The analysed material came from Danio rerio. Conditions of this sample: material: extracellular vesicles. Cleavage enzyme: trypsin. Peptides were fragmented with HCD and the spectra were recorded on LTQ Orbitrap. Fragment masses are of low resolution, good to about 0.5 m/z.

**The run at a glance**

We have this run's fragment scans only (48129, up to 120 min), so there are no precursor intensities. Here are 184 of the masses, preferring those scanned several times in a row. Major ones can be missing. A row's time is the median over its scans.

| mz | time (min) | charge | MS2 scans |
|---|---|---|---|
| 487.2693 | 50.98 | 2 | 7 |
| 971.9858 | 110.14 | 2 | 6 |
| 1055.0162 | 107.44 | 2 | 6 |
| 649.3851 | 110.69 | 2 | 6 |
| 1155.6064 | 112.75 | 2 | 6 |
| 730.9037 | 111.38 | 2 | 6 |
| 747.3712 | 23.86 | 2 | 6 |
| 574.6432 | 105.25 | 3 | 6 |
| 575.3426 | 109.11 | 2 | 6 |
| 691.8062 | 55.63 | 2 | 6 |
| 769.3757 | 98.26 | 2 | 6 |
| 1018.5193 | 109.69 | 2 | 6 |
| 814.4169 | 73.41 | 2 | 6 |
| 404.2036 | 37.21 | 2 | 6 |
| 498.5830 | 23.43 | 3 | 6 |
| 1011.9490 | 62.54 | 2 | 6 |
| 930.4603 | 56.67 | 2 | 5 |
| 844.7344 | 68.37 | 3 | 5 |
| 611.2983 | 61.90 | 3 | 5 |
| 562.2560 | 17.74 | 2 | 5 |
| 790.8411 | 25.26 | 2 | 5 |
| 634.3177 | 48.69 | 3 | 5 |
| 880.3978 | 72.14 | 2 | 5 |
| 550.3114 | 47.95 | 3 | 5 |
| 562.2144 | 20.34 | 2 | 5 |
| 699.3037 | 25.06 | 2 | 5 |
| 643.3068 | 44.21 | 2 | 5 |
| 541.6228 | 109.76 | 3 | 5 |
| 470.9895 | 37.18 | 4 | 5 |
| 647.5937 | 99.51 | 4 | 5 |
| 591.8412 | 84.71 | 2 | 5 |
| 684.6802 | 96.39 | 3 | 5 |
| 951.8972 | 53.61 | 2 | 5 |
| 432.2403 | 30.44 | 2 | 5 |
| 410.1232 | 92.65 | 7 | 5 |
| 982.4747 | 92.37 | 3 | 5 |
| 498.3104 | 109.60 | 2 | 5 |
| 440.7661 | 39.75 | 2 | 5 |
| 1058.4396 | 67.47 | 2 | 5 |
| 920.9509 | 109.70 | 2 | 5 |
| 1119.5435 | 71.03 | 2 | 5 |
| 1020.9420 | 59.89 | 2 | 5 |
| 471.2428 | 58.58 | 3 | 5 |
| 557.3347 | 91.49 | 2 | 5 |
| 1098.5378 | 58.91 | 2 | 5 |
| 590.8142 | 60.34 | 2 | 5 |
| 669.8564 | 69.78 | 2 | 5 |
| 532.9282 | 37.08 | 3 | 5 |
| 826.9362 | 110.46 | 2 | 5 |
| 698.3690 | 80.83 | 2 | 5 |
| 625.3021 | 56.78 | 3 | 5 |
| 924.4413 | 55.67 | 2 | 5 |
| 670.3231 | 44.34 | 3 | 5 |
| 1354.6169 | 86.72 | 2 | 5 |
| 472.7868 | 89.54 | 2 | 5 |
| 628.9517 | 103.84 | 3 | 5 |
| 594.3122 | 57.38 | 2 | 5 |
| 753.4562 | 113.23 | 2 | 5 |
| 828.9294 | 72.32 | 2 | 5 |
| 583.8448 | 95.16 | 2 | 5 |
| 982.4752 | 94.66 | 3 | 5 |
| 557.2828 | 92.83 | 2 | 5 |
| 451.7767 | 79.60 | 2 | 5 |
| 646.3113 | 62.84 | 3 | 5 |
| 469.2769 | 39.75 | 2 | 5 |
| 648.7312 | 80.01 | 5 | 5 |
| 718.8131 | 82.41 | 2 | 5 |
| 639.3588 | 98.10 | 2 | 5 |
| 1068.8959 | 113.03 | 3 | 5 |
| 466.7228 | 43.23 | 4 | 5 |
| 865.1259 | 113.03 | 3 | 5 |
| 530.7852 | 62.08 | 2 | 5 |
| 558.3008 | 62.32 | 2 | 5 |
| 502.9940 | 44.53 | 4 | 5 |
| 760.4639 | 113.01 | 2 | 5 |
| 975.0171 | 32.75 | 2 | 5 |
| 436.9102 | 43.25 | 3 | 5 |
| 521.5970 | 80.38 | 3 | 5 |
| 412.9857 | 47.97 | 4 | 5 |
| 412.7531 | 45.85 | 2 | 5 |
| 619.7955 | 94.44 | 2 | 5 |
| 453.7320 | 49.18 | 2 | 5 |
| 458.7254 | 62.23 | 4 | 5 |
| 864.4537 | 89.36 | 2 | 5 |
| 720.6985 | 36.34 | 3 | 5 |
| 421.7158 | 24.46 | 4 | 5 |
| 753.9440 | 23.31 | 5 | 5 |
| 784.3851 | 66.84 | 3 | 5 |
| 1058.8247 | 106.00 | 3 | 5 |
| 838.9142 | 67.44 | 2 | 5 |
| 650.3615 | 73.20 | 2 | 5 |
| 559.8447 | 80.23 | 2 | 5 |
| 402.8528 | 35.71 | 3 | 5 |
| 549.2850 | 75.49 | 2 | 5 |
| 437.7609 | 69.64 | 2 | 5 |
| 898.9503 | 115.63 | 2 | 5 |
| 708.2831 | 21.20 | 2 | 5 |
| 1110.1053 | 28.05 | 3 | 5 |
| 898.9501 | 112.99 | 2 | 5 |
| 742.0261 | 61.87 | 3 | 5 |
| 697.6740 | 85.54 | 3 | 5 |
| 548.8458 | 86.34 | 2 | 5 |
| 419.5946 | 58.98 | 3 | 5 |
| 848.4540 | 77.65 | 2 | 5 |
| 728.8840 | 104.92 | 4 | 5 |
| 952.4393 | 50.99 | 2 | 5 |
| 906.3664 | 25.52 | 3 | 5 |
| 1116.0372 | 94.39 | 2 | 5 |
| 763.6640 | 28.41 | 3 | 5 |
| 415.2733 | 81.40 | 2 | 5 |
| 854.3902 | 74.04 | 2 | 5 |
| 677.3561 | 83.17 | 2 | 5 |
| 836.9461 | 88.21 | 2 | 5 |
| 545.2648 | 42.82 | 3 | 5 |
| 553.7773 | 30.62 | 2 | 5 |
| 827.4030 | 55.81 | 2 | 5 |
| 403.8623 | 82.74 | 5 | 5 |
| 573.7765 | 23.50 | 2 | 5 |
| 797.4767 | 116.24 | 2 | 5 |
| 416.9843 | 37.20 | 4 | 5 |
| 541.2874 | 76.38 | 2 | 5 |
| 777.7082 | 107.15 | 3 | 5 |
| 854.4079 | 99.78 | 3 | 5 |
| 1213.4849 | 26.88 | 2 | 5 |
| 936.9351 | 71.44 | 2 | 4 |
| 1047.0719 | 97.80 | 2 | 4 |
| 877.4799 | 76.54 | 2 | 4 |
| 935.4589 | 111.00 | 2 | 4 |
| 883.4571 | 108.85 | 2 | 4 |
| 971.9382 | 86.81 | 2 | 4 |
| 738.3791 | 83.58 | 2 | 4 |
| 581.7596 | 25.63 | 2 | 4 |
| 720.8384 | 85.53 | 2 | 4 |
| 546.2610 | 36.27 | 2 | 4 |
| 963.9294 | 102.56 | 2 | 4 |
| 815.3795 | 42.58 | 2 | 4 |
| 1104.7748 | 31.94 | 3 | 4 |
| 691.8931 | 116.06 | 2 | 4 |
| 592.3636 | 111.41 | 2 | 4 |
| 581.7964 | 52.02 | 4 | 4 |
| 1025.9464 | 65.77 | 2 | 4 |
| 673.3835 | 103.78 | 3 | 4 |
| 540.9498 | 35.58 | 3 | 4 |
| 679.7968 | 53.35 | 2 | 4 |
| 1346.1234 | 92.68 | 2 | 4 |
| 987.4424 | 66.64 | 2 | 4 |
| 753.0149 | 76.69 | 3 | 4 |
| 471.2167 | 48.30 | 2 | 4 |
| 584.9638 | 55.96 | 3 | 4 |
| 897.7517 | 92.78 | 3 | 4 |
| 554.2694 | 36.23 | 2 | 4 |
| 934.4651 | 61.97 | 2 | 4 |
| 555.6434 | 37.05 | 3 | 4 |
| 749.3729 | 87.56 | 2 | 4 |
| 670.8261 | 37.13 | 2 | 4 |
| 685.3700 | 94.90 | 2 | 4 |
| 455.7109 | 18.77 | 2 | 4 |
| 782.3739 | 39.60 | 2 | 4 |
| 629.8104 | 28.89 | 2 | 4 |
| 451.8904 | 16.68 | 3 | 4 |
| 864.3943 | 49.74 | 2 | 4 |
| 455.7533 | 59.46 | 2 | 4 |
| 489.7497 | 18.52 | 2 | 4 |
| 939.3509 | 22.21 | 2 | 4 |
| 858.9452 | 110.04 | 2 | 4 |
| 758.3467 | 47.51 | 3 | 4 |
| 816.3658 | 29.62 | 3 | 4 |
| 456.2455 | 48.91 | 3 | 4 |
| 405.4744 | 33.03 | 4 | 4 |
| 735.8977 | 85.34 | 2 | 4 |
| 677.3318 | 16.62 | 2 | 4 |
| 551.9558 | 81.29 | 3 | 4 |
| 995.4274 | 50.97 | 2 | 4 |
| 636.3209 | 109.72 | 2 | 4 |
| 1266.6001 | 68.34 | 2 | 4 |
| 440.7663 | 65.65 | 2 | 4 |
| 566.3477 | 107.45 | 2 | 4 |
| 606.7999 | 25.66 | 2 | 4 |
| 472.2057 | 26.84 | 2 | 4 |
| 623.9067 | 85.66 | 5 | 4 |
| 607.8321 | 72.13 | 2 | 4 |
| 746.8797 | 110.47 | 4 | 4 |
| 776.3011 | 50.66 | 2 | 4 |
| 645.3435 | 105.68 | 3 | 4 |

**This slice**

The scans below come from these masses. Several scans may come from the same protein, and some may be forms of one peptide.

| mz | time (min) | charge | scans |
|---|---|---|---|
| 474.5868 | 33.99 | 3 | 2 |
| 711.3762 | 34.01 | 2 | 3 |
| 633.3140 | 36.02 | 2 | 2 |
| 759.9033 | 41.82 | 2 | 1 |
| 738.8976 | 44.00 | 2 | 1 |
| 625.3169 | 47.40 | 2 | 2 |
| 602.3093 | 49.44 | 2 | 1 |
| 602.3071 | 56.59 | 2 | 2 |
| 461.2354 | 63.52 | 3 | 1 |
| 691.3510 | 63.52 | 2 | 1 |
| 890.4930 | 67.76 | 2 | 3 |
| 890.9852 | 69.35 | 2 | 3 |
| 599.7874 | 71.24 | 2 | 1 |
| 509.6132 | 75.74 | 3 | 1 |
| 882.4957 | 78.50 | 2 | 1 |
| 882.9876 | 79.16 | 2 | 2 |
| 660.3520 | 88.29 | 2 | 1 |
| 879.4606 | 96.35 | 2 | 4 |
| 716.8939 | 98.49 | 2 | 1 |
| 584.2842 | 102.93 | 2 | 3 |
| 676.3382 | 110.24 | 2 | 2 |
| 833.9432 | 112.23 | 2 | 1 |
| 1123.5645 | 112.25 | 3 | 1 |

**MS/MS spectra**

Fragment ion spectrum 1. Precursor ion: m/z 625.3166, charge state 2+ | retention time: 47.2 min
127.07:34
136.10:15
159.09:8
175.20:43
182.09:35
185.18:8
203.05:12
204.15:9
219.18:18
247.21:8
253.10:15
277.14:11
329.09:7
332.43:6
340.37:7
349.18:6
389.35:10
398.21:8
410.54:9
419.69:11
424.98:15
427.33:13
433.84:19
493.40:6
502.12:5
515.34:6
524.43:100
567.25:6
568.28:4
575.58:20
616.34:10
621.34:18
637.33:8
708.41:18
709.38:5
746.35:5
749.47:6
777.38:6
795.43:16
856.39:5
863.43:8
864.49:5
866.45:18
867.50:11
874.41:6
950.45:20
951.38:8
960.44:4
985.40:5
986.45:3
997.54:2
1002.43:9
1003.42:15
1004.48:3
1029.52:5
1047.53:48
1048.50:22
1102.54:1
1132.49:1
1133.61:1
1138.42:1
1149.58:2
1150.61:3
Best hit: AMPSNKPLASAY, 99%
From: Vitellogenin 2 (vtg2, Q1MTC4)
Annotated peaks: 182.09 (y(1)); 253.10 (y(2)); 621.34 (y(6)); 749.47 (y(7)); 863.43 (y(8)); 950.45 (y(9)); 1047.53 (y(10)); 203.05 (b(2)); 997.54 (b(10)); 1029.52 (y(10)-H2O); 515.34 (y(10)-H2O^2); 185.18 (b(2)-H2O); 708.41 (b(7)-H2O); 175.20 (a(2)); 524.43 (y(10)^2 or y(5)); 616.34 (precursor-H2O^2); 136.10 (Imm-Y); 864.49 (y(8) isotope); 951.38 (y(9) isotope); 1048.50 (y(10) isotope)

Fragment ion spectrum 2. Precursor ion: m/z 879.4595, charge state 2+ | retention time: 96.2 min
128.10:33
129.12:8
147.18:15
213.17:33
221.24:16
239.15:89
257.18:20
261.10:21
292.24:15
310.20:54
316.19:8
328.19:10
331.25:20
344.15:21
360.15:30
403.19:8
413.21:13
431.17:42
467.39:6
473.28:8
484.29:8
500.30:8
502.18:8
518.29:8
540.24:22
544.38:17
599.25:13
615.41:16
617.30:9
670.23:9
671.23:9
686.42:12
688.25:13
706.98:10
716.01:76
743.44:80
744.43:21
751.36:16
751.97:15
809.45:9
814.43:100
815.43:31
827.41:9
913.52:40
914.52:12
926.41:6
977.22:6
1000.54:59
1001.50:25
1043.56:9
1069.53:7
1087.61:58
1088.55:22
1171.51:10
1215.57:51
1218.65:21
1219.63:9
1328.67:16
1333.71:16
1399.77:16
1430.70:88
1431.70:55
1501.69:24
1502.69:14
Best hit: [Acetyl]-ITAPDMSSVAGAANVAIK, 60%; alternatively something unlisted, 40%
From: Vitellogenin 2 (vtg2, Q1MTC4), if the peptide is right
Annotated peaks: 147.18 (y(1)); 331.25 (y(3)); 544.38 (y(5)); 615.41 (y(6)); 686.42 (y(7)); 743.44 (y(8)); 814.43 (y(9)); 913.52 (y(10)); 1000.54 (y(11)); 1087.61 (y(12)); 1218.65 (y(13)); 1333.71 (y(14)); 1430.70 (y(15)); 716.01 (y(15)^2); 1501.69 (y(16)); 751.36 (y(16)^2); 257.18 (b(2)); 328.19 (b(3)); 540.24 (b(5)); 1328.67 (b(14)); 413.21 (y(4)-NH3); 1069.53 (y(12)-H2O); 706.98 (y(15)-H2O^2); 239.15 (b(2)-H2O); 310.20 (b(3)-H2O); 827.41 (b(8)-H2O); 926.41 (b(9)-H2O); 128.10 (a(1)); 744.43 (y(8) isotope); 815.43 (y(9) isotope); 914.52 (y(10) isotope); 1001.50 (y(11) isotope); 1088.55 (y(12) isotope); 1219.63 (y(13) isotope); 1431.70 (y(15) isotope); 1502.69 (y(16) isotope)

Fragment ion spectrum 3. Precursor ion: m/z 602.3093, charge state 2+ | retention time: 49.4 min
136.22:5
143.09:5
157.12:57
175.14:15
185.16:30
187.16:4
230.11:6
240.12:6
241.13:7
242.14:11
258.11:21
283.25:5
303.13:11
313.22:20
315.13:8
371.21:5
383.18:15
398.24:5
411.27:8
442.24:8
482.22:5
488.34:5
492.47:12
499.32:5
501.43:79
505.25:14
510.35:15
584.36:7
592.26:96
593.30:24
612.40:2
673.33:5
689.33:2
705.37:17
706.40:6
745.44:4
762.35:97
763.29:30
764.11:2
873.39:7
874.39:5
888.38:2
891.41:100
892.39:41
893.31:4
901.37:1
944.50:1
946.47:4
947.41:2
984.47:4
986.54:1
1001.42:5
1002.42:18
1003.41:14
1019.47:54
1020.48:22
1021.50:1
Best hit: ALQEGISW[Oxidation]QR, 90%
From: Vitellogenin 2 (vtg2, Q1MTC4)
Annotated peaks: 175.14 (y(1)); 303.13 (y(2)); 505.25 (y(3)); 592.26 (y(4)); 705.37 (y(5)); 762.35 (y(6)); 891.41 (y(7)); 1019.47 (y(8)); 510.35 (y(8)^2); 185.16 (b(2)); 313.22 (b(3)); 442.24 (b(4)); 499.32 (b(5)); 612.40 (b(6)); 901.37 (b(8)); 745.44 (y(6)-NH3); 873.39 (y(7)-H2O); 1002.42 (y(8)-NH3); 501.43 (y(8)-H2O^2); 482.22 (b(5)-NH3); 584.36 (a(6)); 157.12 (a(2) or y(1)-H2O); 706.40 (y(5) isotope); 763.29 (y(6) isotope); 892.39 (y(7) isotope); 1003.41 (y(8)-NH3 isotope); 1020.48 (y(8) isotope)

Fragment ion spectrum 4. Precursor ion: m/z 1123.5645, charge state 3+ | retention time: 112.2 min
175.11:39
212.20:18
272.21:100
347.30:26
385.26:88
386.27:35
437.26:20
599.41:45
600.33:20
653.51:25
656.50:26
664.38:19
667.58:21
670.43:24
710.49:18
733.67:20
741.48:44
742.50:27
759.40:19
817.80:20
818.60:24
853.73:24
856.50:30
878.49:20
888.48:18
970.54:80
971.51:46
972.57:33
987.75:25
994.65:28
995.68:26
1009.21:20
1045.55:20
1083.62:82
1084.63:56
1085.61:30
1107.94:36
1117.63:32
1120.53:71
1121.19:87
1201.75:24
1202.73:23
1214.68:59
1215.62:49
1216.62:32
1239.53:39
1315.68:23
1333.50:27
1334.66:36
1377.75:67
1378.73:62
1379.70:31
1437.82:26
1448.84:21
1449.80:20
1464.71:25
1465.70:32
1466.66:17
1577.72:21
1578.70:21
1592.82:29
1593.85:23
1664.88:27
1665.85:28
Best hit: AFQLDFYHTPLMIGAAGSAYMINDAATILPR, 99%
From: Vitellogenin 2 (vtg2, Q1MTC4)
Annotated peaks: 175.11 (y(1)); 272.21 (y(2)); 385.26 (y(3)); 599.41 (y(5)); 670.43 (y(6)); 741.48 (y(7)); 856.50 (y(8)); 970.54 (y(9)); 1083.62 (y(10)); 1214.68 (y(11)); 1377.75 (y(12)); 1448.84 (y(13)); 1592.82 (y(15)); 347.30 (b(3)); 667.58 (b(11)^2); 1464.71 (b(12)); 1577.72 (b(13)); 817.80 (b(14)^2); 853.73 (b(15)^2); 653.51 (y(6)-NH3); 1117.63 (precursor-H2O^3); 600.33 (y(5) isotope); 742.50 (y(7) isotope); 971.51 (y(9) isotope); 1084.63 (y(10) isotope); 1215.62 (y(11) isotope); 1378.73 (y(12) isotope); 1449.80 (y(13) isotope); 1578.70 (b(13) isotope); 1593.85 (y(15) isotope)

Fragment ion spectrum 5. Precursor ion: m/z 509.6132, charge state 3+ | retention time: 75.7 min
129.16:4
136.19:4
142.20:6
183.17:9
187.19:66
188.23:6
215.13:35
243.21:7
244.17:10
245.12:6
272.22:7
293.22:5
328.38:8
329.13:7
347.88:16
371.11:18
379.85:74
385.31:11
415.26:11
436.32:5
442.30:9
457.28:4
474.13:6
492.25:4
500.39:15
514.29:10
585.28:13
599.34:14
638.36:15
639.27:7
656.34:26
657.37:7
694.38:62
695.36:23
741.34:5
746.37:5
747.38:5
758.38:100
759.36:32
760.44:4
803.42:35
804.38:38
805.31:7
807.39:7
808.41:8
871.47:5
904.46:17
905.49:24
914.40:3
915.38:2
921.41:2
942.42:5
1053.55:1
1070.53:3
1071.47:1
Best hit: TIIEQALPM[Oxidation]VNGPK, 95%
From: Vitellogenin 2 (vtg2, Q1MTC4)
Annotated peaks: 244.17 (y(2)); 415.26 (y(4)); 514.29 (y(5)); 758.38 (y(7)); 379.85 (y(7)^2); 871.47 (y(8)); 436.32 (y(8)^2); 942.42 (y(9)); 1070.53 (y(10)); 215.13 (b(2)); 457.28 (b(4)); 585.28 (b(5)); 656.34 (b(6)); 385.31 (b(7)^2); 129.16 (y(1)-H2O); 741.34 (y(7)-NH3); 638.36 (b(6)-H2O); 187.19 (a(2)); 657.37 (b(6) isotope); 759.36 (y(7) isotope); 1071.47 (y(10) isotope)

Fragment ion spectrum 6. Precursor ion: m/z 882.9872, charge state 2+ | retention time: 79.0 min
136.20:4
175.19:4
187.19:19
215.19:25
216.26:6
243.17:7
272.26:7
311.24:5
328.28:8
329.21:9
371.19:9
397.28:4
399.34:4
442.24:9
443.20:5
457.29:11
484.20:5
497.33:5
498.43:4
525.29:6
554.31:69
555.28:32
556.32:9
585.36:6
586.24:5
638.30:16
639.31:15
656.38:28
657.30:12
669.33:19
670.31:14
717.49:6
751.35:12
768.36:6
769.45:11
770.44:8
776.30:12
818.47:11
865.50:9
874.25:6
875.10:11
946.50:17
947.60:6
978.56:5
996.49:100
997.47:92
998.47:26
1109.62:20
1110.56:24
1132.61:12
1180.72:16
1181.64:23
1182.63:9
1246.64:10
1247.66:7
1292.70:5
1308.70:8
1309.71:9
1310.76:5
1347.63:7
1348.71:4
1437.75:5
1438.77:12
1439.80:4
Relative to scan 5, the neutral mass is about 238.14 Da heavier. Shared peaks include that scan's b(2), b(4), b(5) and b(6). Moved by the same mass: scan 5's y(7) to 996.49 (y(9) here), y(8) to 1109.62 (y(10) here), y(9) to 1180.72 (y(11) here), y(10) to 1308.70 (y(12) here).
Best hit: TIIEQALPMVN[Deamidated]GPKPR, 99%
From: Vitellogenin 2 (vtg2, Q1MTC4)
Annotated peaks: 175.19 (y(1)); 272.26 (y(2)); 497.33 (y(4)); 554.31 (y(5)); 669.33 (y(6)); 768.36 (y(7)); 996.49 (y(9)); 1109.62 (y(10)); 1180.72 (y(11)); 1308.70 (y(12)); 1437.75 (y(13)); 215.19 (b(2)); 328.28 (b(3)); 457.29 (b(4)); 585.36 (b(5)); 656.38 (b(6)); 769.45 (b(7)); 978.56 (y(9)-H2O); 311.24 (b(3)-NH3); 638.30 (b(6)-H2O); 1347.63 (b(13)-H2O); 187.19 (a(2)); 751.35 (b(7)-H2O or y(7)-NH3); 555.28 (y(5) isotope); 657.30 (b(6) isotope)

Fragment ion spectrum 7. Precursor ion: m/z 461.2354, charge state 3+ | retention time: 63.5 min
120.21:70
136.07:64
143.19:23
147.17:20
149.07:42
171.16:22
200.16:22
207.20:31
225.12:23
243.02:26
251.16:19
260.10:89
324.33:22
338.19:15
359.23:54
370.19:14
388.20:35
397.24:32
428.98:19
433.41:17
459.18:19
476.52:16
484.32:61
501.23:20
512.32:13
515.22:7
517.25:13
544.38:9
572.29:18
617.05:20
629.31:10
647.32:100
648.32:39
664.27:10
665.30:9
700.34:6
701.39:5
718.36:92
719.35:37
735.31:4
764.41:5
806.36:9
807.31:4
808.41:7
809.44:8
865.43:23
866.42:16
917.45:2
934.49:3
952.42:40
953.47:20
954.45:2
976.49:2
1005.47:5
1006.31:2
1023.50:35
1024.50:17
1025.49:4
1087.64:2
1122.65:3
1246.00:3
Best hit: MQVASFAYSHIK, 99%
From: Vitellogenin 2 (vtg2, Q1MTC4)
Annotated peaks: 147.17 (y(1)); 397.24 (y(3)); 484.32 (y(4)); 647.32 (y(5)); 718.36 (y(6)); 865.43 (y(7)); 433.41 (y(7)^2); 952.42 (y(8)); 1023.50 (y(9)); 512.32 (y(9)^2); 1122.65 (y(10)); 517.25 (b(5)); 664.27 (b(6)); 735.31 (b(7)); 629.31 (y(5)-H2O); 700.34 (y(6)-H2O); 934.49 (y(8)-H2O); 1005.47 (y(9)-H2O); 617.05 (y(11)-H2O^2); 243.02 (b(2)-NH3); 260.10 (b(2) or y(2)); 359.23 (b(3) or b(7)-H2O^2); 120.21 (Imm-F); 136.07 (Imm-Y); 648.32 (y(5) isotope); 719.35 (y(6) isotope); 866.42 (y(7) isotope); 953.47 (y(8) isotope); 1006.31 (y(9)-H2O isotope); 1024.50 (y(9) isotope)

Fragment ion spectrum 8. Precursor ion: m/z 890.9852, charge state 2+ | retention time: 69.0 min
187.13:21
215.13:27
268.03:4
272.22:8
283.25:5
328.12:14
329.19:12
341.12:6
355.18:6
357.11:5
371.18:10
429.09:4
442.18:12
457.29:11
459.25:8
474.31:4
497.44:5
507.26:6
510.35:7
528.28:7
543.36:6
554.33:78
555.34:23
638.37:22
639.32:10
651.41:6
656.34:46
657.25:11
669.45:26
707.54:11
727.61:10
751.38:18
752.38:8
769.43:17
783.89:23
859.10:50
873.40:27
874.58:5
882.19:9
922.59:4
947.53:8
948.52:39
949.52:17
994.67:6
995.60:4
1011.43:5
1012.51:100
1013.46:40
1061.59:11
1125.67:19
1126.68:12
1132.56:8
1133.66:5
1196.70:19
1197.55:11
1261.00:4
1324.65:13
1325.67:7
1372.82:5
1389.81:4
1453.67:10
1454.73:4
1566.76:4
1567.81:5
Against scan 6, the neutral mass is about 16.00 Da heavier. Recurring here: that scan's b(3), b(4), b(6), b(7), y(2), y(4), y(5) and y(6). Moved by the same mass: that scan's y(9) to 1012.51, y(10) to 1125.67, y(11) to 1196.70, y(12) to 1324.65, y(13) to 1453.67.
Best hit: TIIEQALPM[Oxidation]VN[Deamidated]GPKPR, 90%; alternatively TIIEQALP[Oxidation]MVN[Deamidated]GPKPR, 5%
From: Vitellogenin 2 (vtg2, Q1MTC4)
Annotated peaks, taking the likeliest candidate: 272.22 (y(2)); 497.44 (y(4)); 554.33 (y(5)); 669.45 (y(6)); 1012.51 (y(9)); 1125.67 (y(10)); 1196.70 (y(11)); 1324.65 (y(12)); 1453.67 (y(13)); 727.61 (y(13)^2); 1566.76 (y(14)); 783.89 (y(14)^2); 215.13 (b(2)); 328.12 (b(3)); 457.29 (b(4)); 656.34 (b(6)); 769.43 (b(7)); 651.41 (y(6)-H2O); 638.37 (b(6)-H2O); 187.13 (a(2)); 751.38 (b(7)-H2O or y(7)-NH3); 882.19 (precursor-H2O^2); 555.34 (y(5) isotope); 657.25 (b(6) isotope); 1126.68 (y(10) isotope); 1197.55 (y(11) isotope); 1325.67 (y(12) isotope); 1454.73 (y(13) isotope)

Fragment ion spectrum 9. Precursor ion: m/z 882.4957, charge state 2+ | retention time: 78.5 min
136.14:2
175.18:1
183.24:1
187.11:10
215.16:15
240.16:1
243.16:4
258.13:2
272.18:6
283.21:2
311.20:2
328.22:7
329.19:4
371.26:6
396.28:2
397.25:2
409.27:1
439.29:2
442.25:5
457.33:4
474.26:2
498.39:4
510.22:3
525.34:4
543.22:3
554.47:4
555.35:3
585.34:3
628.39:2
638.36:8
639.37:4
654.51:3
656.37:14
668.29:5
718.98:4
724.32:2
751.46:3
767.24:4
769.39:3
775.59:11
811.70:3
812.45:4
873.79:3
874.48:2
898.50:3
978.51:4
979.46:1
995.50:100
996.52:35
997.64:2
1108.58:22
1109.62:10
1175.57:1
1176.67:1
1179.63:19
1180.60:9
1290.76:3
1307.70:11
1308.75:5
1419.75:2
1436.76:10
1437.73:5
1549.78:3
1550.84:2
Relative to scan 6, the neutral mass is about 0.98 Da lighter. Recurring here: scan 6's b(3), b(4), b(5), b(6), b(7), y(1), y(2) and y(5).
Best hit: TIIEQALPMVNGPKPR, 99%
From: Vitellogenin 2 (vtg2, Q1MTC4)
Annotated peaks: 175.18 (y(1)); 272.18 (y(2)); 554.47 (y(5)); 668.29 (y(6)); 898.50 (y(8)); 995.50 (y(9)); 498.39 (y(9)^2); 1108.58 (y(10)); 1179.63 (y(11)); 1307.70 (y(12)); 654.51 (y(12)^2); 1436.76 (y(13)); 718.98 (y(13)^2); 1549.78 (y(14)); 775.59 (y(14)^2); 215.16 (b(2)); 328.22 (b(3)); 457.33 (b(4)); 585.34 (b(5)); 656.37 (b(6)); 769.39 (b(7)); 978.51 (y(9)-NH3); 1290.76 (y(12)-NH3); 1419.75 (y(13)-NH3); 311.20 (b(3)-NH3); 439.29 (b(4)-H2O); 638.36 (b(6)-H2O); 751.46 (b(7)-H2O); 187.11 (a(2)); 628.39 (a(6)); 996.52 (y(9) isotope); 1109.62 (y(10) isotope); 1180.60 (y(11) isotope); 1308.75 (y(12) isotope); 1437.73 (y(13) isotope); 1550.84 (y(14) isotope)

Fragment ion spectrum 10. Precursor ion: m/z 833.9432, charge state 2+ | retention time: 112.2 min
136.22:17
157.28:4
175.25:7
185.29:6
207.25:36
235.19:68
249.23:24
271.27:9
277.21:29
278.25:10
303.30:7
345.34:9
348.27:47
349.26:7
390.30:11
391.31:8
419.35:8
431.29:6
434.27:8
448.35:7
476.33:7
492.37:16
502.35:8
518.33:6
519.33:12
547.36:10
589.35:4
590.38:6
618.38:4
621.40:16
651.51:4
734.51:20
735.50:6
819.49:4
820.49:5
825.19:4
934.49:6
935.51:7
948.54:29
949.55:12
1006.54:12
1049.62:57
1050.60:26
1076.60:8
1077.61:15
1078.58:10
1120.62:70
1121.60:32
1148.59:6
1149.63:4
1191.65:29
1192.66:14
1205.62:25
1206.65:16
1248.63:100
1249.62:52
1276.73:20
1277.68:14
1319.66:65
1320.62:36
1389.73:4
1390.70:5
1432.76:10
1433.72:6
Best hit: AYLAGAATDVIEFGLR, 99%
From: Vitellogenin 2 (vtg2, Q1MTC4)
Annotated peaks: 175.25 (y(1)); 345.34 (y(3)); 492.37 (y(4)); 621.40 (y(5)); 734.51 (y(6)); 948.54 (y(8)); 1049.62 (y(9)); 1120.62 (y(10)); 1191.65 (y(11)); 1248.63 (y(12)); 1319.66 (y(13)); 1432.76 (y(14)); 235.19 (b(2)); 348.27 (b(3)); 419.35 (b(4)); 476.33 (b(5)); 547.36 (b(6)); 618.38 (b(7)); 157.28 (y(1)-H2O); 271.27 (y(2)-NH3); 651.51 (y(13)-H2O^2); 207.25 (a(2)); 448.35 (a(5)); 519.33 (a(6)); 590.38 (a(7)); 825.19 (precursor-H2O^2); 136.22 (Imm-Y); 735.50 (y(6) isotope); 949.55 (y(8) isotope); 1050.60 (y(9) isotope); 1121.60 (y(10) isotope); 1192.66 (y(11) isotope); 1249.62 (y(12) isotope); 1320.62 (y(13) isotope); 1433.72 (y(14) isotope)

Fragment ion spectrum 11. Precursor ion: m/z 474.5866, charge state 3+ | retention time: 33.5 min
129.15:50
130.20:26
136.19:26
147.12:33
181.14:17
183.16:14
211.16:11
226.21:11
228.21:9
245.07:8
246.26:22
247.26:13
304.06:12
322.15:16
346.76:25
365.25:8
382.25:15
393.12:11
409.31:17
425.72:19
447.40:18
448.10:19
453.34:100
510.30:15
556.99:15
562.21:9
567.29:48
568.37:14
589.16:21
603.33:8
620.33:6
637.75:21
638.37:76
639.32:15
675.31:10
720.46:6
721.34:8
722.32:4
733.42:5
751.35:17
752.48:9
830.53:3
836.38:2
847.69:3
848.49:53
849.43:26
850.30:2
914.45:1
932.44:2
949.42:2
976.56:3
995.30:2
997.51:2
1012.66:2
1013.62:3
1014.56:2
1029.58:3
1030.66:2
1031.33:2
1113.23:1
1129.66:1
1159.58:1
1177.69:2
Best hit: M[Oxidation]PSNKPLASAYVK, 95%
From: Vitellogenin 2 (vtg2, Q1MTC4)
Annotated peaks: 147.12 (y(1)); 246.26 (y(2)); 409.31 (y(3)); 567.29 (y(5)); 751.35 (y(7)); 848.49 (y(8)); 976.56 (y(9)); 1177.69 (y(11)); 637.75 (y(12)^2); 425.72 (y(12)^3); 245.07 (b(2)); 1013.62 (b(10)); 129.15 (y(1)-H2O); 228.21 (y(2)-H2O); 620.33 (y(6)-H2O); 733.42 (y(7)-H2O); 830.53 (y(8)-H2O); 304.06 (a(3)); 589.16 (b(11)^2 or y(11)^2); 638.37 (y(6) or b(12)^2); 136.19 (Imm-Y); 568.37 (y(5) isotope); 752.48 (y(7) isotope); 849.43 (y(8) isotope)

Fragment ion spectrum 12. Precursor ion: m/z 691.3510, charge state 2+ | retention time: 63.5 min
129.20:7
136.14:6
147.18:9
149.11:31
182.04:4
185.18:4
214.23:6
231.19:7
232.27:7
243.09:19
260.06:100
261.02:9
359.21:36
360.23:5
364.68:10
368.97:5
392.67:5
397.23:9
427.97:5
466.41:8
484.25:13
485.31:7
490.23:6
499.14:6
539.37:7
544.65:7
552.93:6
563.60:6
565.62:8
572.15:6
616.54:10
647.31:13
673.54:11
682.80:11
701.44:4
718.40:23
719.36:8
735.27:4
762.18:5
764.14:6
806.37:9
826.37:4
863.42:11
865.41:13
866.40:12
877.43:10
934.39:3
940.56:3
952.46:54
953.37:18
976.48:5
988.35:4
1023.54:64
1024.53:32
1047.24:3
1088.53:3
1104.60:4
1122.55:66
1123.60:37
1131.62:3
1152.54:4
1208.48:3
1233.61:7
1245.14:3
The same neutral mass as scan 7, at another charge and at about the same time. Recurring here: that scan's y(3), y(4), y(5), y(6), y(7), y(8), y(9) and y(10).
Best hit: MQVASFAYSHIK, 99%
From: Vitellogenin 2 (vtg2, Q1MTC4)
Annotated peaks: 147.18 (y(1)); 397.23 (y(3)); 484.25 (y(4)); 647.31 (y(5)); 718.40 (y(6)); 865.41 (y(7)); 952.46 (y(8)); 1023.54 (y(9)); 1122.55 (y(10)); 260.06 (b(2)); 359.21 (b(3)); 735.27 (b(7)); 934.39 (y(8)-H2O); 1233.61 (y(11)-NH3); 499.14 (b(5)-H2O); 243.09 (b(2)-NH3 or y(2)-NH3); 136.14 (Imm-Y); 360.23 (b(3) isotope); 719.36 (y(6) isotope); 953.37 (y(8) isotope); 1024.53 (y(9) isotope); 1123.60 (y(10) isotope)

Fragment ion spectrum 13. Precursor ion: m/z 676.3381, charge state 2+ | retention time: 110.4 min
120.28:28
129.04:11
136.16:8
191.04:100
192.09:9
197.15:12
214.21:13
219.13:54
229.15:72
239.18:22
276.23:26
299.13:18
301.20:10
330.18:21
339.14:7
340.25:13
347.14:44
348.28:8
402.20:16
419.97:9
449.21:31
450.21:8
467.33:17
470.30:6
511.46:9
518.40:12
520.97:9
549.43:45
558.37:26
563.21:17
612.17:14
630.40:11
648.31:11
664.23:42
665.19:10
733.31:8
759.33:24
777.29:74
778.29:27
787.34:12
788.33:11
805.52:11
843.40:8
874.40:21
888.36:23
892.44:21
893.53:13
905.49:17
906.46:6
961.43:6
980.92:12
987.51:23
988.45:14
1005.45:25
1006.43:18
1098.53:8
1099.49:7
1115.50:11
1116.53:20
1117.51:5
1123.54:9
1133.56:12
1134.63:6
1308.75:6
Best hit: AFQLDFYHTPL, 99%
From: Vitellogenin 2 (vtg2, Q1MTC4)
Annotated peaks: 229.15 (y(2)); 467.33 (y(4)); 630.40 (y(5)); 777.29 (y(6)); 892.44 (y(7)); 1005.45 (y(8)); 1133.56 (y(9)); 219.13 (b(2)); 347.14 (b(3)); 1123.54 (b(9)); 449.21 (y(4)-H2O); 759.33 (y(6)-H2O); 874.40 (y(7)-H2O); 987.51 (y(8)-H2O); 1115.50 (y(9)-H2O); 1116.53 (y(9)-NH3); 191.04 (a(2)); 330.18 (y(3) or b(3)-NH3); 558.37 (y(9)-H2O^2 or b(5)-NH3); 136.16 (Imm-Y); 450.21 (y(4)-H2O isotope); 778.29 (y(6) isotope); 893.53 (y(7) isotope); 988.45 (y(8)-H2O isotope); 1006.43 (y(8) isotope); 1117.51 (y(9)-NH3 isotope); 1134.63 (y(9) isotope)

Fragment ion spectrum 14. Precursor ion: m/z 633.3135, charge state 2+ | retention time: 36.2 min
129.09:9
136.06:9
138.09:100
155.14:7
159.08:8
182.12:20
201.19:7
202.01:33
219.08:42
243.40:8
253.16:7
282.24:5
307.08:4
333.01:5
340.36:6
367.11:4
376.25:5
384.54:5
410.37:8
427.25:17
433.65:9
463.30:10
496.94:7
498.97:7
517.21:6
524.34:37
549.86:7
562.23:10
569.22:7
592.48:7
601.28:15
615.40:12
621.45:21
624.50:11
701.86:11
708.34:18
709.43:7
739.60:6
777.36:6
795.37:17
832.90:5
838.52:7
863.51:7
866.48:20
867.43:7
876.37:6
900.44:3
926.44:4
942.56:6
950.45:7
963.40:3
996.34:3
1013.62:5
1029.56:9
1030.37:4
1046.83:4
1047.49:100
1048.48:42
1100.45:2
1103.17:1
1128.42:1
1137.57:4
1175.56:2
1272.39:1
Against scan 1, this peptide measures about 15.99 Da heavier. The peaks in common include scan 1's y(1), y(2), y(6), y(8), y(9) and y(10). Shifted by that mass: scan 1's b(2) to 219.08, b(10) to 1013.62.
Best hit: AM[Oxidation]PSNKPLASAY, 99%
From: Vitellogenin 2 (vtg2, Q1MTC4)
Annotated peaks: 182.12 (y(1)); 253.16 (y(2)); 524.34 (y(5)); 621.45 (y(6)); 863.51 (y(8)); 950.45 (y(9)); 1047.49 (y(10)); 219.08 (b(2)); 517.21 (b(5)); 926.44 (b(9)); 1013.62 (b(10)); 1029.56 (y(10)-H2O); 201.19 (b(2)-H2O); 838.52 (b(8)-NH3); 624.50 (precursor-H2O^2); 136.06 (Imm-Y); 1030.37 (y(10)-H2O isotope); 1048.48 (y(10) isotope)

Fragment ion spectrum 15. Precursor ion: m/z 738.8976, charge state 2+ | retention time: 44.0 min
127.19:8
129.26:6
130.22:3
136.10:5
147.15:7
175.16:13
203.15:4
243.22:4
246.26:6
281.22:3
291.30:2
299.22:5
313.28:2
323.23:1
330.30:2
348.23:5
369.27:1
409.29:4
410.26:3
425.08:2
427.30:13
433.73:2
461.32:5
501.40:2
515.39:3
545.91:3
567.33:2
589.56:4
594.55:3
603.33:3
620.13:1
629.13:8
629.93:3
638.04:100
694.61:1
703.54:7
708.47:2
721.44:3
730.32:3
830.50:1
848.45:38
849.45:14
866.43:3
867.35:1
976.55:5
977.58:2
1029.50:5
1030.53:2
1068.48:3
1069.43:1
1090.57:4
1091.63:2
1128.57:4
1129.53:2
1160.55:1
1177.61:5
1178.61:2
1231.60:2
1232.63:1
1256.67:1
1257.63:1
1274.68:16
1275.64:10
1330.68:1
Against scan 1, this peptide measures about 227.16 Da heavier. Shared peaks include that scan's b(2). Moved by the same mass: that scan's y(1) to 409.29 (y(3) here), y(6) to 848.45 (y(8) here), y(7) to 976.55 (y(9) here), y(8) to 1090.57 (y(10) here), y(9) to 1177.61 (y(11) here).
Best hit: AMPSNKPLASAYVK, 99%
From: Vitellogenin 2 (vtg2, Q1MTC4)
Annotated peaks: 147.15 (y(1)); 246.26 (y(2)); 409.29 (y(3)); 567.33 (y(5)); 848.45 (y(8)); 976.55 (y(9)); 1090.57 (y(10)); 545.91 (y(10)^2); 1177.61 (y(11)); 1274.68 (y(12)); 703.54 (y(13)^2); 203.15 (b(2)); 629.13 (b(6)); 1068.48 (b(11)); 1231.60 (b(12)); 1330.68 (b(13)); 1256.67 (y(12)-H2O); 708.47 (b(7)-H2O); 175.16 (a(2)); 638.04 (y(12)^2 or y(6)); 136.10 (Imm-Y); 849.45 (y(8) isotope); 977.58 (y(9) isotope); 1069.43 (b(11) isotope); 1091.63 (y(10) isotope); 1178.61 (y(11) isotope); 1232.63 (b(12) isotope); 1275.64 (y(12) isotope)

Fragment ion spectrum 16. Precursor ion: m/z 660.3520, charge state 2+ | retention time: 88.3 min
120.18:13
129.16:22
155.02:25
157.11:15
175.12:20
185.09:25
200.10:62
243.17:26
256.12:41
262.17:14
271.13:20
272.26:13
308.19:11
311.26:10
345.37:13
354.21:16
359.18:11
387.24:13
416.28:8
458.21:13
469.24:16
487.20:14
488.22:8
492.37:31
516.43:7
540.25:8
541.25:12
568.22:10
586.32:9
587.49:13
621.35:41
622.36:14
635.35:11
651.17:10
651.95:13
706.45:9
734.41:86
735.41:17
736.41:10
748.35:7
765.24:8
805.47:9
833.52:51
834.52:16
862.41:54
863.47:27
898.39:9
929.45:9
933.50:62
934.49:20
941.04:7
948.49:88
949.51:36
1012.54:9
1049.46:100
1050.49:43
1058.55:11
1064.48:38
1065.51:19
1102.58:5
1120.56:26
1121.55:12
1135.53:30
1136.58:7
Against scan 10, the neutral mass is about 347.18 Da lighter. Recurring here: scan 10's y(1), y(3), y(4), y(5), y(6), y(8), y(9) and y(10). Shifted by that mass: that scan's b(5) to 129.16 (b(2) here), b(6) to 200.10 (b(3) here), b(7) to 271.13 (b(4) here).
Best hit: AGAATDVIEFGLR, 99%
From: Vitellogenin 2 (vtg2, Q1MTC4)
Annotated peaks: 175.12 (y(1)); 345.37 (y(3)); 492.37 (y(4)); 621.35 (y(5)); 734.41 (y(6)); 833.52 (y(7)); 948.49 (y(8)); 1049.46 (y(9)); 1120.56 (y(10)); 129.16 (b(2)); 200.10 (b(3)); 271.13 (b(4)); 487.20 (b(6)); 586.32 (b(7)); 157.11 (y(1)-H2O); 516.43 (y(9)-H2O^2); 1102.58 (y(10)-H2O); 354.21 (b(5)-H2O); 469.24 (b(6)-H2O); 568.22 (b(7)-H2O); 243.17 (a(4)); 120.18 (Imm-F); 622.36 (y(5) isotope); 735.41 (y(6) isotope); 834.52 (y(7) isotope); 949.51 (y(8) isotope); 1050.49 (y(9) isotope); 1121.55 (y(10) isotope)

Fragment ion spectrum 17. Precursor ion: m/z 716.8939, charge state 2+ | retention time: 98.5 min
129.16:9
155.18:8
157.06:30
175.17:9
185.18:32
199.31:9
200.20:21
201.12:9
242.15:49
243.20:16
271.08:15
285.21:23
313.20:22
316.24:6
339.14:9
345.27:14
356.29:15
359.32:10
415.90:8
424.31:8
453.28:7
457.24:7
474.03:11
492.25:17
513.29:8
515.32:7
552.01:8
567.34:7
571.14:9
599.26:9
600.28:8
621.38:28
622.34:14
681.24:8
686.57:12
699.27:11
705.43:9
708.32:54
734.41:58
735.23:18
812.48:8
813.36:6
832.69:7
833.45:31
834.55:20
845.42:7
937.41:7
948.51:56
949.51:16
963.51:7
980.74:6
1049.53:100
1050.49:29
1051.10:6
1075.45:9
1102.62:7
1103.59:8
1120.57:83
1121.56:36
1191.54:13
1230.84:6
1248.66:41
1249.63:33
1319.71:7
Relative to scan 16, this peptide measures about 113.08 Da heavier. Shared peaks include that scan's y(3), y(4), y(5), y(6), y(7), y(8), y(9) and y(10). Moved by the same mass: that scan's b(2) to 242.15 (b(3) here), b(3) to 313.20 (b(4) here), b(7) to 699.27 (b(8) here).
Best hit: LAGAATDVIEFGLR, 99%
From: Vitellogenin 2 (vtg2, Q1MTC4)
Annotated peaks: 175.17 (y(1)); 345.27 (y(3)); 492.25 (y(4)); 621.38 (y(5)); 734.41 (y(6)); 833.45 (y(7)); 948.51 (y(8)); 1049.53 (y(9)); 1120.57 (y(10)); 1191.54 (y(11)); 1248.66 (y(12)); 1319.71 (y(13)); 185.18 (b(2)); 242.15 (b(3)); 313.20 (b(4)); 699.27 (b(8)); 812.48 (b(9)); 271.08 (y(2)-NH3); 1102.62 (y(10)-H2O); 1103.59 (y(10)-NH3); 285.21 (a(4)); 356.29 (a(5)); 457.24 (a(6)); 157.06 (y(1)-H2O or a(2)); 622.34 (y(5) isotope); 735.23 (y(6) isotope); 834.55 (y(7) isotope); 949.51 (y(8) isotope); 1050.49 (y(9) isotope); 1121.56 (y(10) isotope); 1249.63 (y(12) isotope)

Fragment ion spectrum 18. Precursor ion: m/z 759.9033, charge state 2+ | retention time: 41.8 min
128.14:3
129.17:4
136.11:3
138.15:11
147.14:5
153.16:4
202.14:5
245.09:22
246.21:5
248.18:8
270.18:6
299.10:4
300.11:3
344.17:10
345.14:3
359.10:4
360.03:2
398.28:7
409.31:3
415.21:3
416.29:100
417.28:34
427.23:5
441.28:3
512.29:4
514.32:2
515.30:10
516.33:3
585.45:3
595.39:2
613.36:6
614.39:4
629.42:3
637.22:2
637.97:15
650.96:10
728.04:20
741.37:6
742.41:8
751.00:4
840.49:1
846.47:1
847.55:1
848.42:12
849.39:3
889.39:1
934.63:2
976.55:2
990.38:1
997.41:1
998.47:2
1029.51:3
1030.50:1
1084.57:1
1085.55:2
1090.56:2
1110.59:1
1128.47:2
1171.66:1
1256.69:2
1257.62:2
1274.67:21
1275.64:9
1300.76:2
Relative to scan 15, this peptide measures about 42.01 Da heavier. The peaks in common include scan 15's y(1), y(2), y(3), y(8), y(9) and y(12). Shifted by that mass: scan 15's b(2) to 245.09, b(11) to 1110.59.
Best hit: [Acetyl]-AMPSNKPLASAYVK, 85%; alternatively something unlisted, 15%
From: Vitellogenin 2 (vtg2, Q1MTC4)
Annotated peaks: 147.14 (y(1)); 246.21 (y(2)); 409.31 (y(3)); 848.42 (y(8)); 976.55 (y(9)); 1274.67 (y(12)); 637.97 (y(12)^2); 245.09 (b(2)); 1110.59 (b(11)); 129.17 (y(1)-H2O); 515.30 (a(5)); 751.00 (precursor-H2O^2); 136.11 (Imm-Y); 849.39 (y(8) isotope); 1275.64 (y(12) isotope)

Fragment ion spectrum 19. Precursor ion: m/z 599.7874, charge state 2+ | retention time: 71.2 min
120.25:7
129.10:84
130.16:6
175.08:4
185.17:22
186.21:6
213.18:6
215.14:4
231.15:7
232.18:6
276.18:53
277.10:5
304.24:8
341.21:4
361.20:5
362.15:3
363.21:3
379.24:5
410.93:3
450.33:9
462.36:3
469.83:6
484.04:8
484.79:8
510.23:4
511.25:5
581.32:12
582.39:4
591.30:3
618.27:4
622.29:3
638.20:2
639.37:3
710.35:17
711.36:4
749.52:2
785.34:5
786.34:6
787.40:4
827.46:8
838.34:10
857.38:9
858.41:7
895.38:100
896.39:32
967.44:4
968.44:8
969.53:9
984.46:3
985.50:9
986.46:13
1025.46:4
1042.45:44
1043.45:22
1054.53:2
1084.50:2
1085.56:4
Best hit: [Carbamidomethyl]-VFGQEMAFGR, 85%; alternatively something unlisted, 15%
From: Vitellogenin 2 (vtg2, Q1MTC4)
Annotated peaks: 175.08 (y(1)); 232.18 (y(2)); 379.24 (y(3)); 450.33 (y(4)); 581.32 (y(5)); 710.35 (y(6)); 838.34 (y(7)); 895.38 (y(8)); 1042.45 (y(9)); 304.24 (b(2)); 618.27 (b(5)); 967.44 (b(8)); 215.14 (y(2)-NH3); 1025.46 (y(9)-NH3); 129.10 (a(1)); 276.18 (a(2)); 582.39 (y(5) isotope); 711.36 (y(6) isotope); 896.39 (y(8) isotope); 1043.45 (y(9) isotope)

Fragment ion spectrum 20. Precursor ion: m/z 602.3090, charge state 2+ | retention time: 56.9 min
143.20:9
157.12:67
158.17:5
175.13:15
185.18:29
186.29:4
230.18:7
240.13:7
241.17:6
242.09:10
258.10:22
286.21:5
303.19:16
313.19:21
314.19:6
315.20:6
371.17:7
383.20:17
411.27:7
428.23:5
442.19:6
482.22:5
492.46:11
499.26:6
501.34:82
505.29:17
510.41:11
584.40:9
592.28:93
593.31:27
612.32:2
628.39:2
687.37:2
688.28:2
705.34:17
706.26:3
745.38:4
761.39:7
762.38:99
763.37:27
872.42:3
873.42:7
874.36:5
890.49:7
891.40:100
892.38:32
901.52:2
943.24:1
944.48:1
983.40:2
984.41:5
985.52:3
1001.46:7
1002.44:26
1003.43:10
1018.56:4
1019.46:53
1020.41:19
The same precursor as scan 3, but 7 min later. The peaks in common include that scan's y(2), y(3), y(4), y(5), y(6), y(7), y(8) and y(8)^2.
Best hit: ALQEGISW[Oxidation]QR, 90%
From: Vitellogenin 2 (vtg2, Q1MTC4)
Annotated peaks: 175.13 (y(1)); 303.19 (y(2)); 505.29 (y(3)); 592.28 (y(4)); 705.34 (y(5)); 762.38 (y(6)); 891.40 (y(7)); 1019.46 (y(8)); 510.41 (y(8)^2); 185.18 (b(2)); 313.19 (b(3)); 442.19 (b(4)); 499.26 (b(5)); 612.32 (b(6)); 901.52 (b(8)); 286.21 (y(2)-NH3); 687.37 (y(5)-H2O); 745.38 (y(6)-NH3); 1002.44 (y(8)-NH3); 501.34 (y(8)-H2O^2); 482.22 (b(5)-NH3); 157.12 (a(2) or y(1)-H2O); 706.26 (y(5) isotope); 763.37 (y(6) isotope); 892.38 (y(7) isotope); 1003.43 (y(8)-NH3 isotope); 1020.41 (y(8) isotope)

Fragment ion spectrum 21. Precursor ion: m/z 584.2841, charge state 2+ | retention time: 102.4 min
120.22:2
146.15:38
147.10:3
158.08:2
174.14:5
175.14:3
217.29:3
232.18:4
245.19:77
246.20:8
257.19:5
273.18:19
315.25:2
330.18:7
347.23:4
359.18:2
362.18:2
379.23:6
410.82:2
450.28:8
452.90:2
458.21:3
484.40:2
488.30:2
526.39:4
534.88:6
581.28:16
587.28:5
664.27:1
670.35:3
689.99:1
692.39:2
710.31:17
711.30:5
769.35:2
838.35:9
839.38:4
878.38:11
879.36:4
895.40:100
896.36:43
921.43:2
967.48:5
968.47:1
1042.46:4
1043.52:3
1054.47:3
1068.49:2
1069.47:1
Compared with scan 19, this peptide measures about 31.01 Da lighter. Shared peaks include that scan's y(2), y(3), y(4), y(5), y(6), y(7), y(8) and y(9). Moved by the same mass: scan 19's b(2) to 273.18, b(5) to 587.28.
Best hit: [Delta:H(2)C(2)]-VFGQEMAFGR, 80%; alternatively something unlisted, 20%
From: Vitellogenin 2 (vtg2, Q1MTC4), if the peptide is right
Annotated peaks: 175.14 (y(1)); 232.18 (y(2)); 379.23 (y(3)); 450.28 (y(4)); 581.28 (y(5)); 710.31 (y(6)); 838.35 (y(7)); 895.40 (y(8)); 1042.46 (y(9)); 273.18 (b(2)); 330.18 (b(3)); 458.21 (b(4)); 587.28 (b(5)); 158.08 (y(1)-NH3); 362.18 (y(3)-NH3); 692.39 (y(6)-H2O); 878.38 (y(8)-NH3); 245.19 (a(2)); 711.30 (y(6) isotope); 839.38 (y(7) isotope); 879.36 (y(8)-NH3 isotope); 896.36 (y(8) isotope); 1043.52 (y(9) isotope)

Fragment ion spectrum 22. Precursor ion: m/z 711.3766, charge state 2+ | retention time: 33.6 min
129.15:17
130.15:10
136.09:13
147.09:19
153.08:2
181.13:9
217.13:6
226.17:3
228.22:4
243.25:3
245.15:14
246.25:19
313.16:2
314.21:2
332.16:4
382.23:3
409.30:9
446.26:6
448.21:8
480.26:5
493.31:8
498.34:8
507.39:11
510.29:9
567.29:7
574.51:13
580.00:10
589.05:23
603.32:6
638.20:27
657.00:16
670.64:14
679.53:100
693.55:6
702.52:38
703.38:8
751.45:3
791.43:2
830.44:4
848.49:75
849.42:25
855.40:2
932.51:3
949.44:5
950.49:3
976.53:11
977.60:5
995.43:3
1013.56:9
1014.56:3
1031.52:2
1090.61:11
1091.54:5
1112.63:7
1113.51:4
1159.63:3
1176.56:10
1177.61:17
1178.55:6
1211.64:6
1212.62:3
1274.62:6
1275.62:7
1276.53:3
The same neutral mass as scan 11, at another charge and at about the same time. The peaks in common include that scan's y(1), y(2), y(3), y(5), y(7), y(8), y(9) and y(11).
Best hit: M[Oxidation]PSNKPLASAYVK, 90%; alternatively MP[Oxidation]SNKPLASAYVK, 10%
From: Vitellogenin 2 (vtg2, Q1MTC4)
Annotated peaks, taking the likeliest candidate: 147.09 (y(1)); 246.25 (y(2)); 409.30 (y(3)); 480.26 (y(4)); 567.29 (y(5)); 751.45 (y(7)); 848.49 (y(8)); 976.53 (y(9)); 1090.61 (y(10)); 1177.61 (y(11)); 1274.62 (y(12)); 245.15 (b(2)); 332.16 (b(3)); 446.26 (b(4)); 574.51 (b(5)); 855.40 (b(8)); 1013.56 (b(10)); 507.39 (b(10)^2); 1176.56 (b(11)); 1275.62 (b(12)); 129.15 (y(1)-H2O); 228.22 (y(2)-H2O); 830.44 (y(8)-H2O); 314.21 (b(3)-H2O); 995.43 (b(10)-H2O); 217.13 (a(2)); 589.05 (b(11)^2 or y(11)^2); 638.20 (y(6) or y(12)^2); 702.52 (precursor-H2O^2); 136.09 (Imm-Y); 849.42 (y(8) isotope); 977.60 (y(9) isotope); 1014.56 (b(10) isotope); 1091.54 (y(10) isotope); 1178.55 (y(11) isotope); 1276.53 (b(12) isotope)

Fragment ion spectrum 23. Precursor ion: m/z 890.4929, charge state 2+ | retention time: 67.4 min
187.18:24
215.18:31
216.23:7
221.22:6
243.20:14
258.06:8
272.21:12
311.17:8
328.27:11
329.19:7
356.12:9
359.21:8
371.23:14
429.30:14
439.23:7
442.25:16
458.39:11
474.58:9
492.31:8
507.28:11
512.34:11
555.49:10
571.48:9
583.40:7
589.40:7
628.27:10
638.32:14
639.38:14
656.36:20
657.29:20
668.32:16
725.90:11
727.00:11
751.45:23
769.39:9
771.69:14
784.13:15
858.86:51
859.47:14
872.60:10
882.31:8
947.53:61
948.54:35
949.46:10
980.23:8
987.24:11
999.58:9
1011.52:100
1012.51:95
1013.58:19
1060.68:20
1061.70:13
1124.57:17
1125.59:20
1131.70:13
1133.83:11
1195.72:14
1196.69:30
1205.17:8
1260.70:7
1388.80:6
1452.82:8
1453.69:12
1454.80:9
Relative to scan 8, this peptide measures about 0.98 Da lighter. The peaks in common include scan 8's b(2), b(3), b(6), b(7) and y(2).
Best hit: TIIEQALPM[Oxidation]VNGPKPR, 99%
From: Vitellogenin 2 (vtg2, Q1MTC4)
Annotated peaks: 272.21 (y(2)); 668.32 (y(6)); 1011.52 (y(9)); 1124.57 (y(10)); 1195.72 (y(11)); 1452.82 (y(13)); 215.18 (b(2)); 328.27 (b(3)); 656.36 (b(6)); 769.39 (b(7)); 1013.58 (b(9)); 439.23 (b(4)-H2O); 638.32 (b(6)-H2O); 639.38 (b(6)-NH3); 751.45 (b(7)-H2O); 187.18 (a(2)); 429.30 (a(4)); 628.27 (a(6))

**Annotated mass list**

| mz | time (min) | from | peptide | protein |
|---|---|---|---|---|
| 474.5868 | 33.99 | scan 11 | M[Oxidation]PSNKPLASAYVK | vtg2 |
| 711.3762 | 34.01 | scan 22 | M[Oxidation]PSNKPLASAYVK (site uncertain) | vtg2 |
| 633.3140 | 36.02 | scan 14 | AM[Oxidation]PSNKPLASAY | vtg2 |
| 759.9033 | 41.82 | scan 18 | [Acetyl]-AMPSNKPLASAYVK | vtg2 |
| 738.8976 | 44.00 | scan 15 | AMPSNKPLASAYVK | vtg2 |
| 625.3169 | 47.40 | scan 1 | AMPSNKPLASAY | vtg2 |
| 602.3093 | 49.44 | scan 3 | ALQEGISW[Oxidation]QR | vtg2 |
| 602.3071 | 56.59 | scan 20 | ALQEGISW[Oxidation]QR | vtg2 |
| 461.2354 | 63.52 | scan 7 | MQVASFAYSHIK | vtg2 |
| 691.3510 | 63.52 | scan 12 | MQVASFAYSHIK | vtg2 |
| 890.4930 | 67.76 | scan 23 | TIIEQALPM[Oxidation]VNGPKPR | vtg2 |
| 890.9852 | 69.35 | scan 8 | TIIEQALPM[Oxidation]VN[Deamidated]GPKPR (site uncertain) | vtg2 |
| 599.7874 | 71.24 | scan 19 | [Carbamidomethyl]-VFGQEMAFGR | vtg2 |
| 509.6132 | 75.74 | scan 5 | TIIEQALPM[Oxidation]VNGPK | vtg2 |
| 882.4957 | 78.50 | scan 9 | TIIEQALPMVNGPKPR | vtg2 |
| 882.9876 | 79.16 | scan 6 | TIIEQALPMVN[Deamidated]GPKPR | vtg2 |
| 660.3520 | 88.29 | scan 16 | AGAATDVIEFGLR | vtg2 |
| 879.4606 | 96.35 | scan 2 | [Acetyl]-ITAPDMSSVAGAANVAIK (uncertain) | vtg2, if the peptide is right |
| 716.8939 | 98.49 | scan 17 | LAGAATDVIEFGLR | vtg2 |
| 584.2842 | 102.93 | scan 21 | [Delta:H(2)C(2)]-VFGQEMAFGR (uncertain) | vtg2, if the peptide is right |
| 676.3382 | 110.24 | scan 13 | AFQLDFYHTPL | vtg2 |
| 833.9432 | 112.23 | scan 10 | AYLAGAATDVIEFGLR | vtg2 |
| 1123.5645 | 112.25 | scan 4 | AFQLDFYHTPLMIGAAGSAYMINDAATILPR | vtg2 |

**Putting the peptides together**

- Scans 1, 3, 4, 5, 6, 7, 8, 9, 10, 11, 12, 13, 14, 15, 16, 17, 18, 19, 20, 22 and 23: 13 peptides of Vitellogenin 2 (vtg2, Q1MTC4). These scans cover residues 581-592, 630-660, 668-683, 719-742, 746-761 and 770-779 of its 1631 residues. Scans 2 and 21 may belong here too.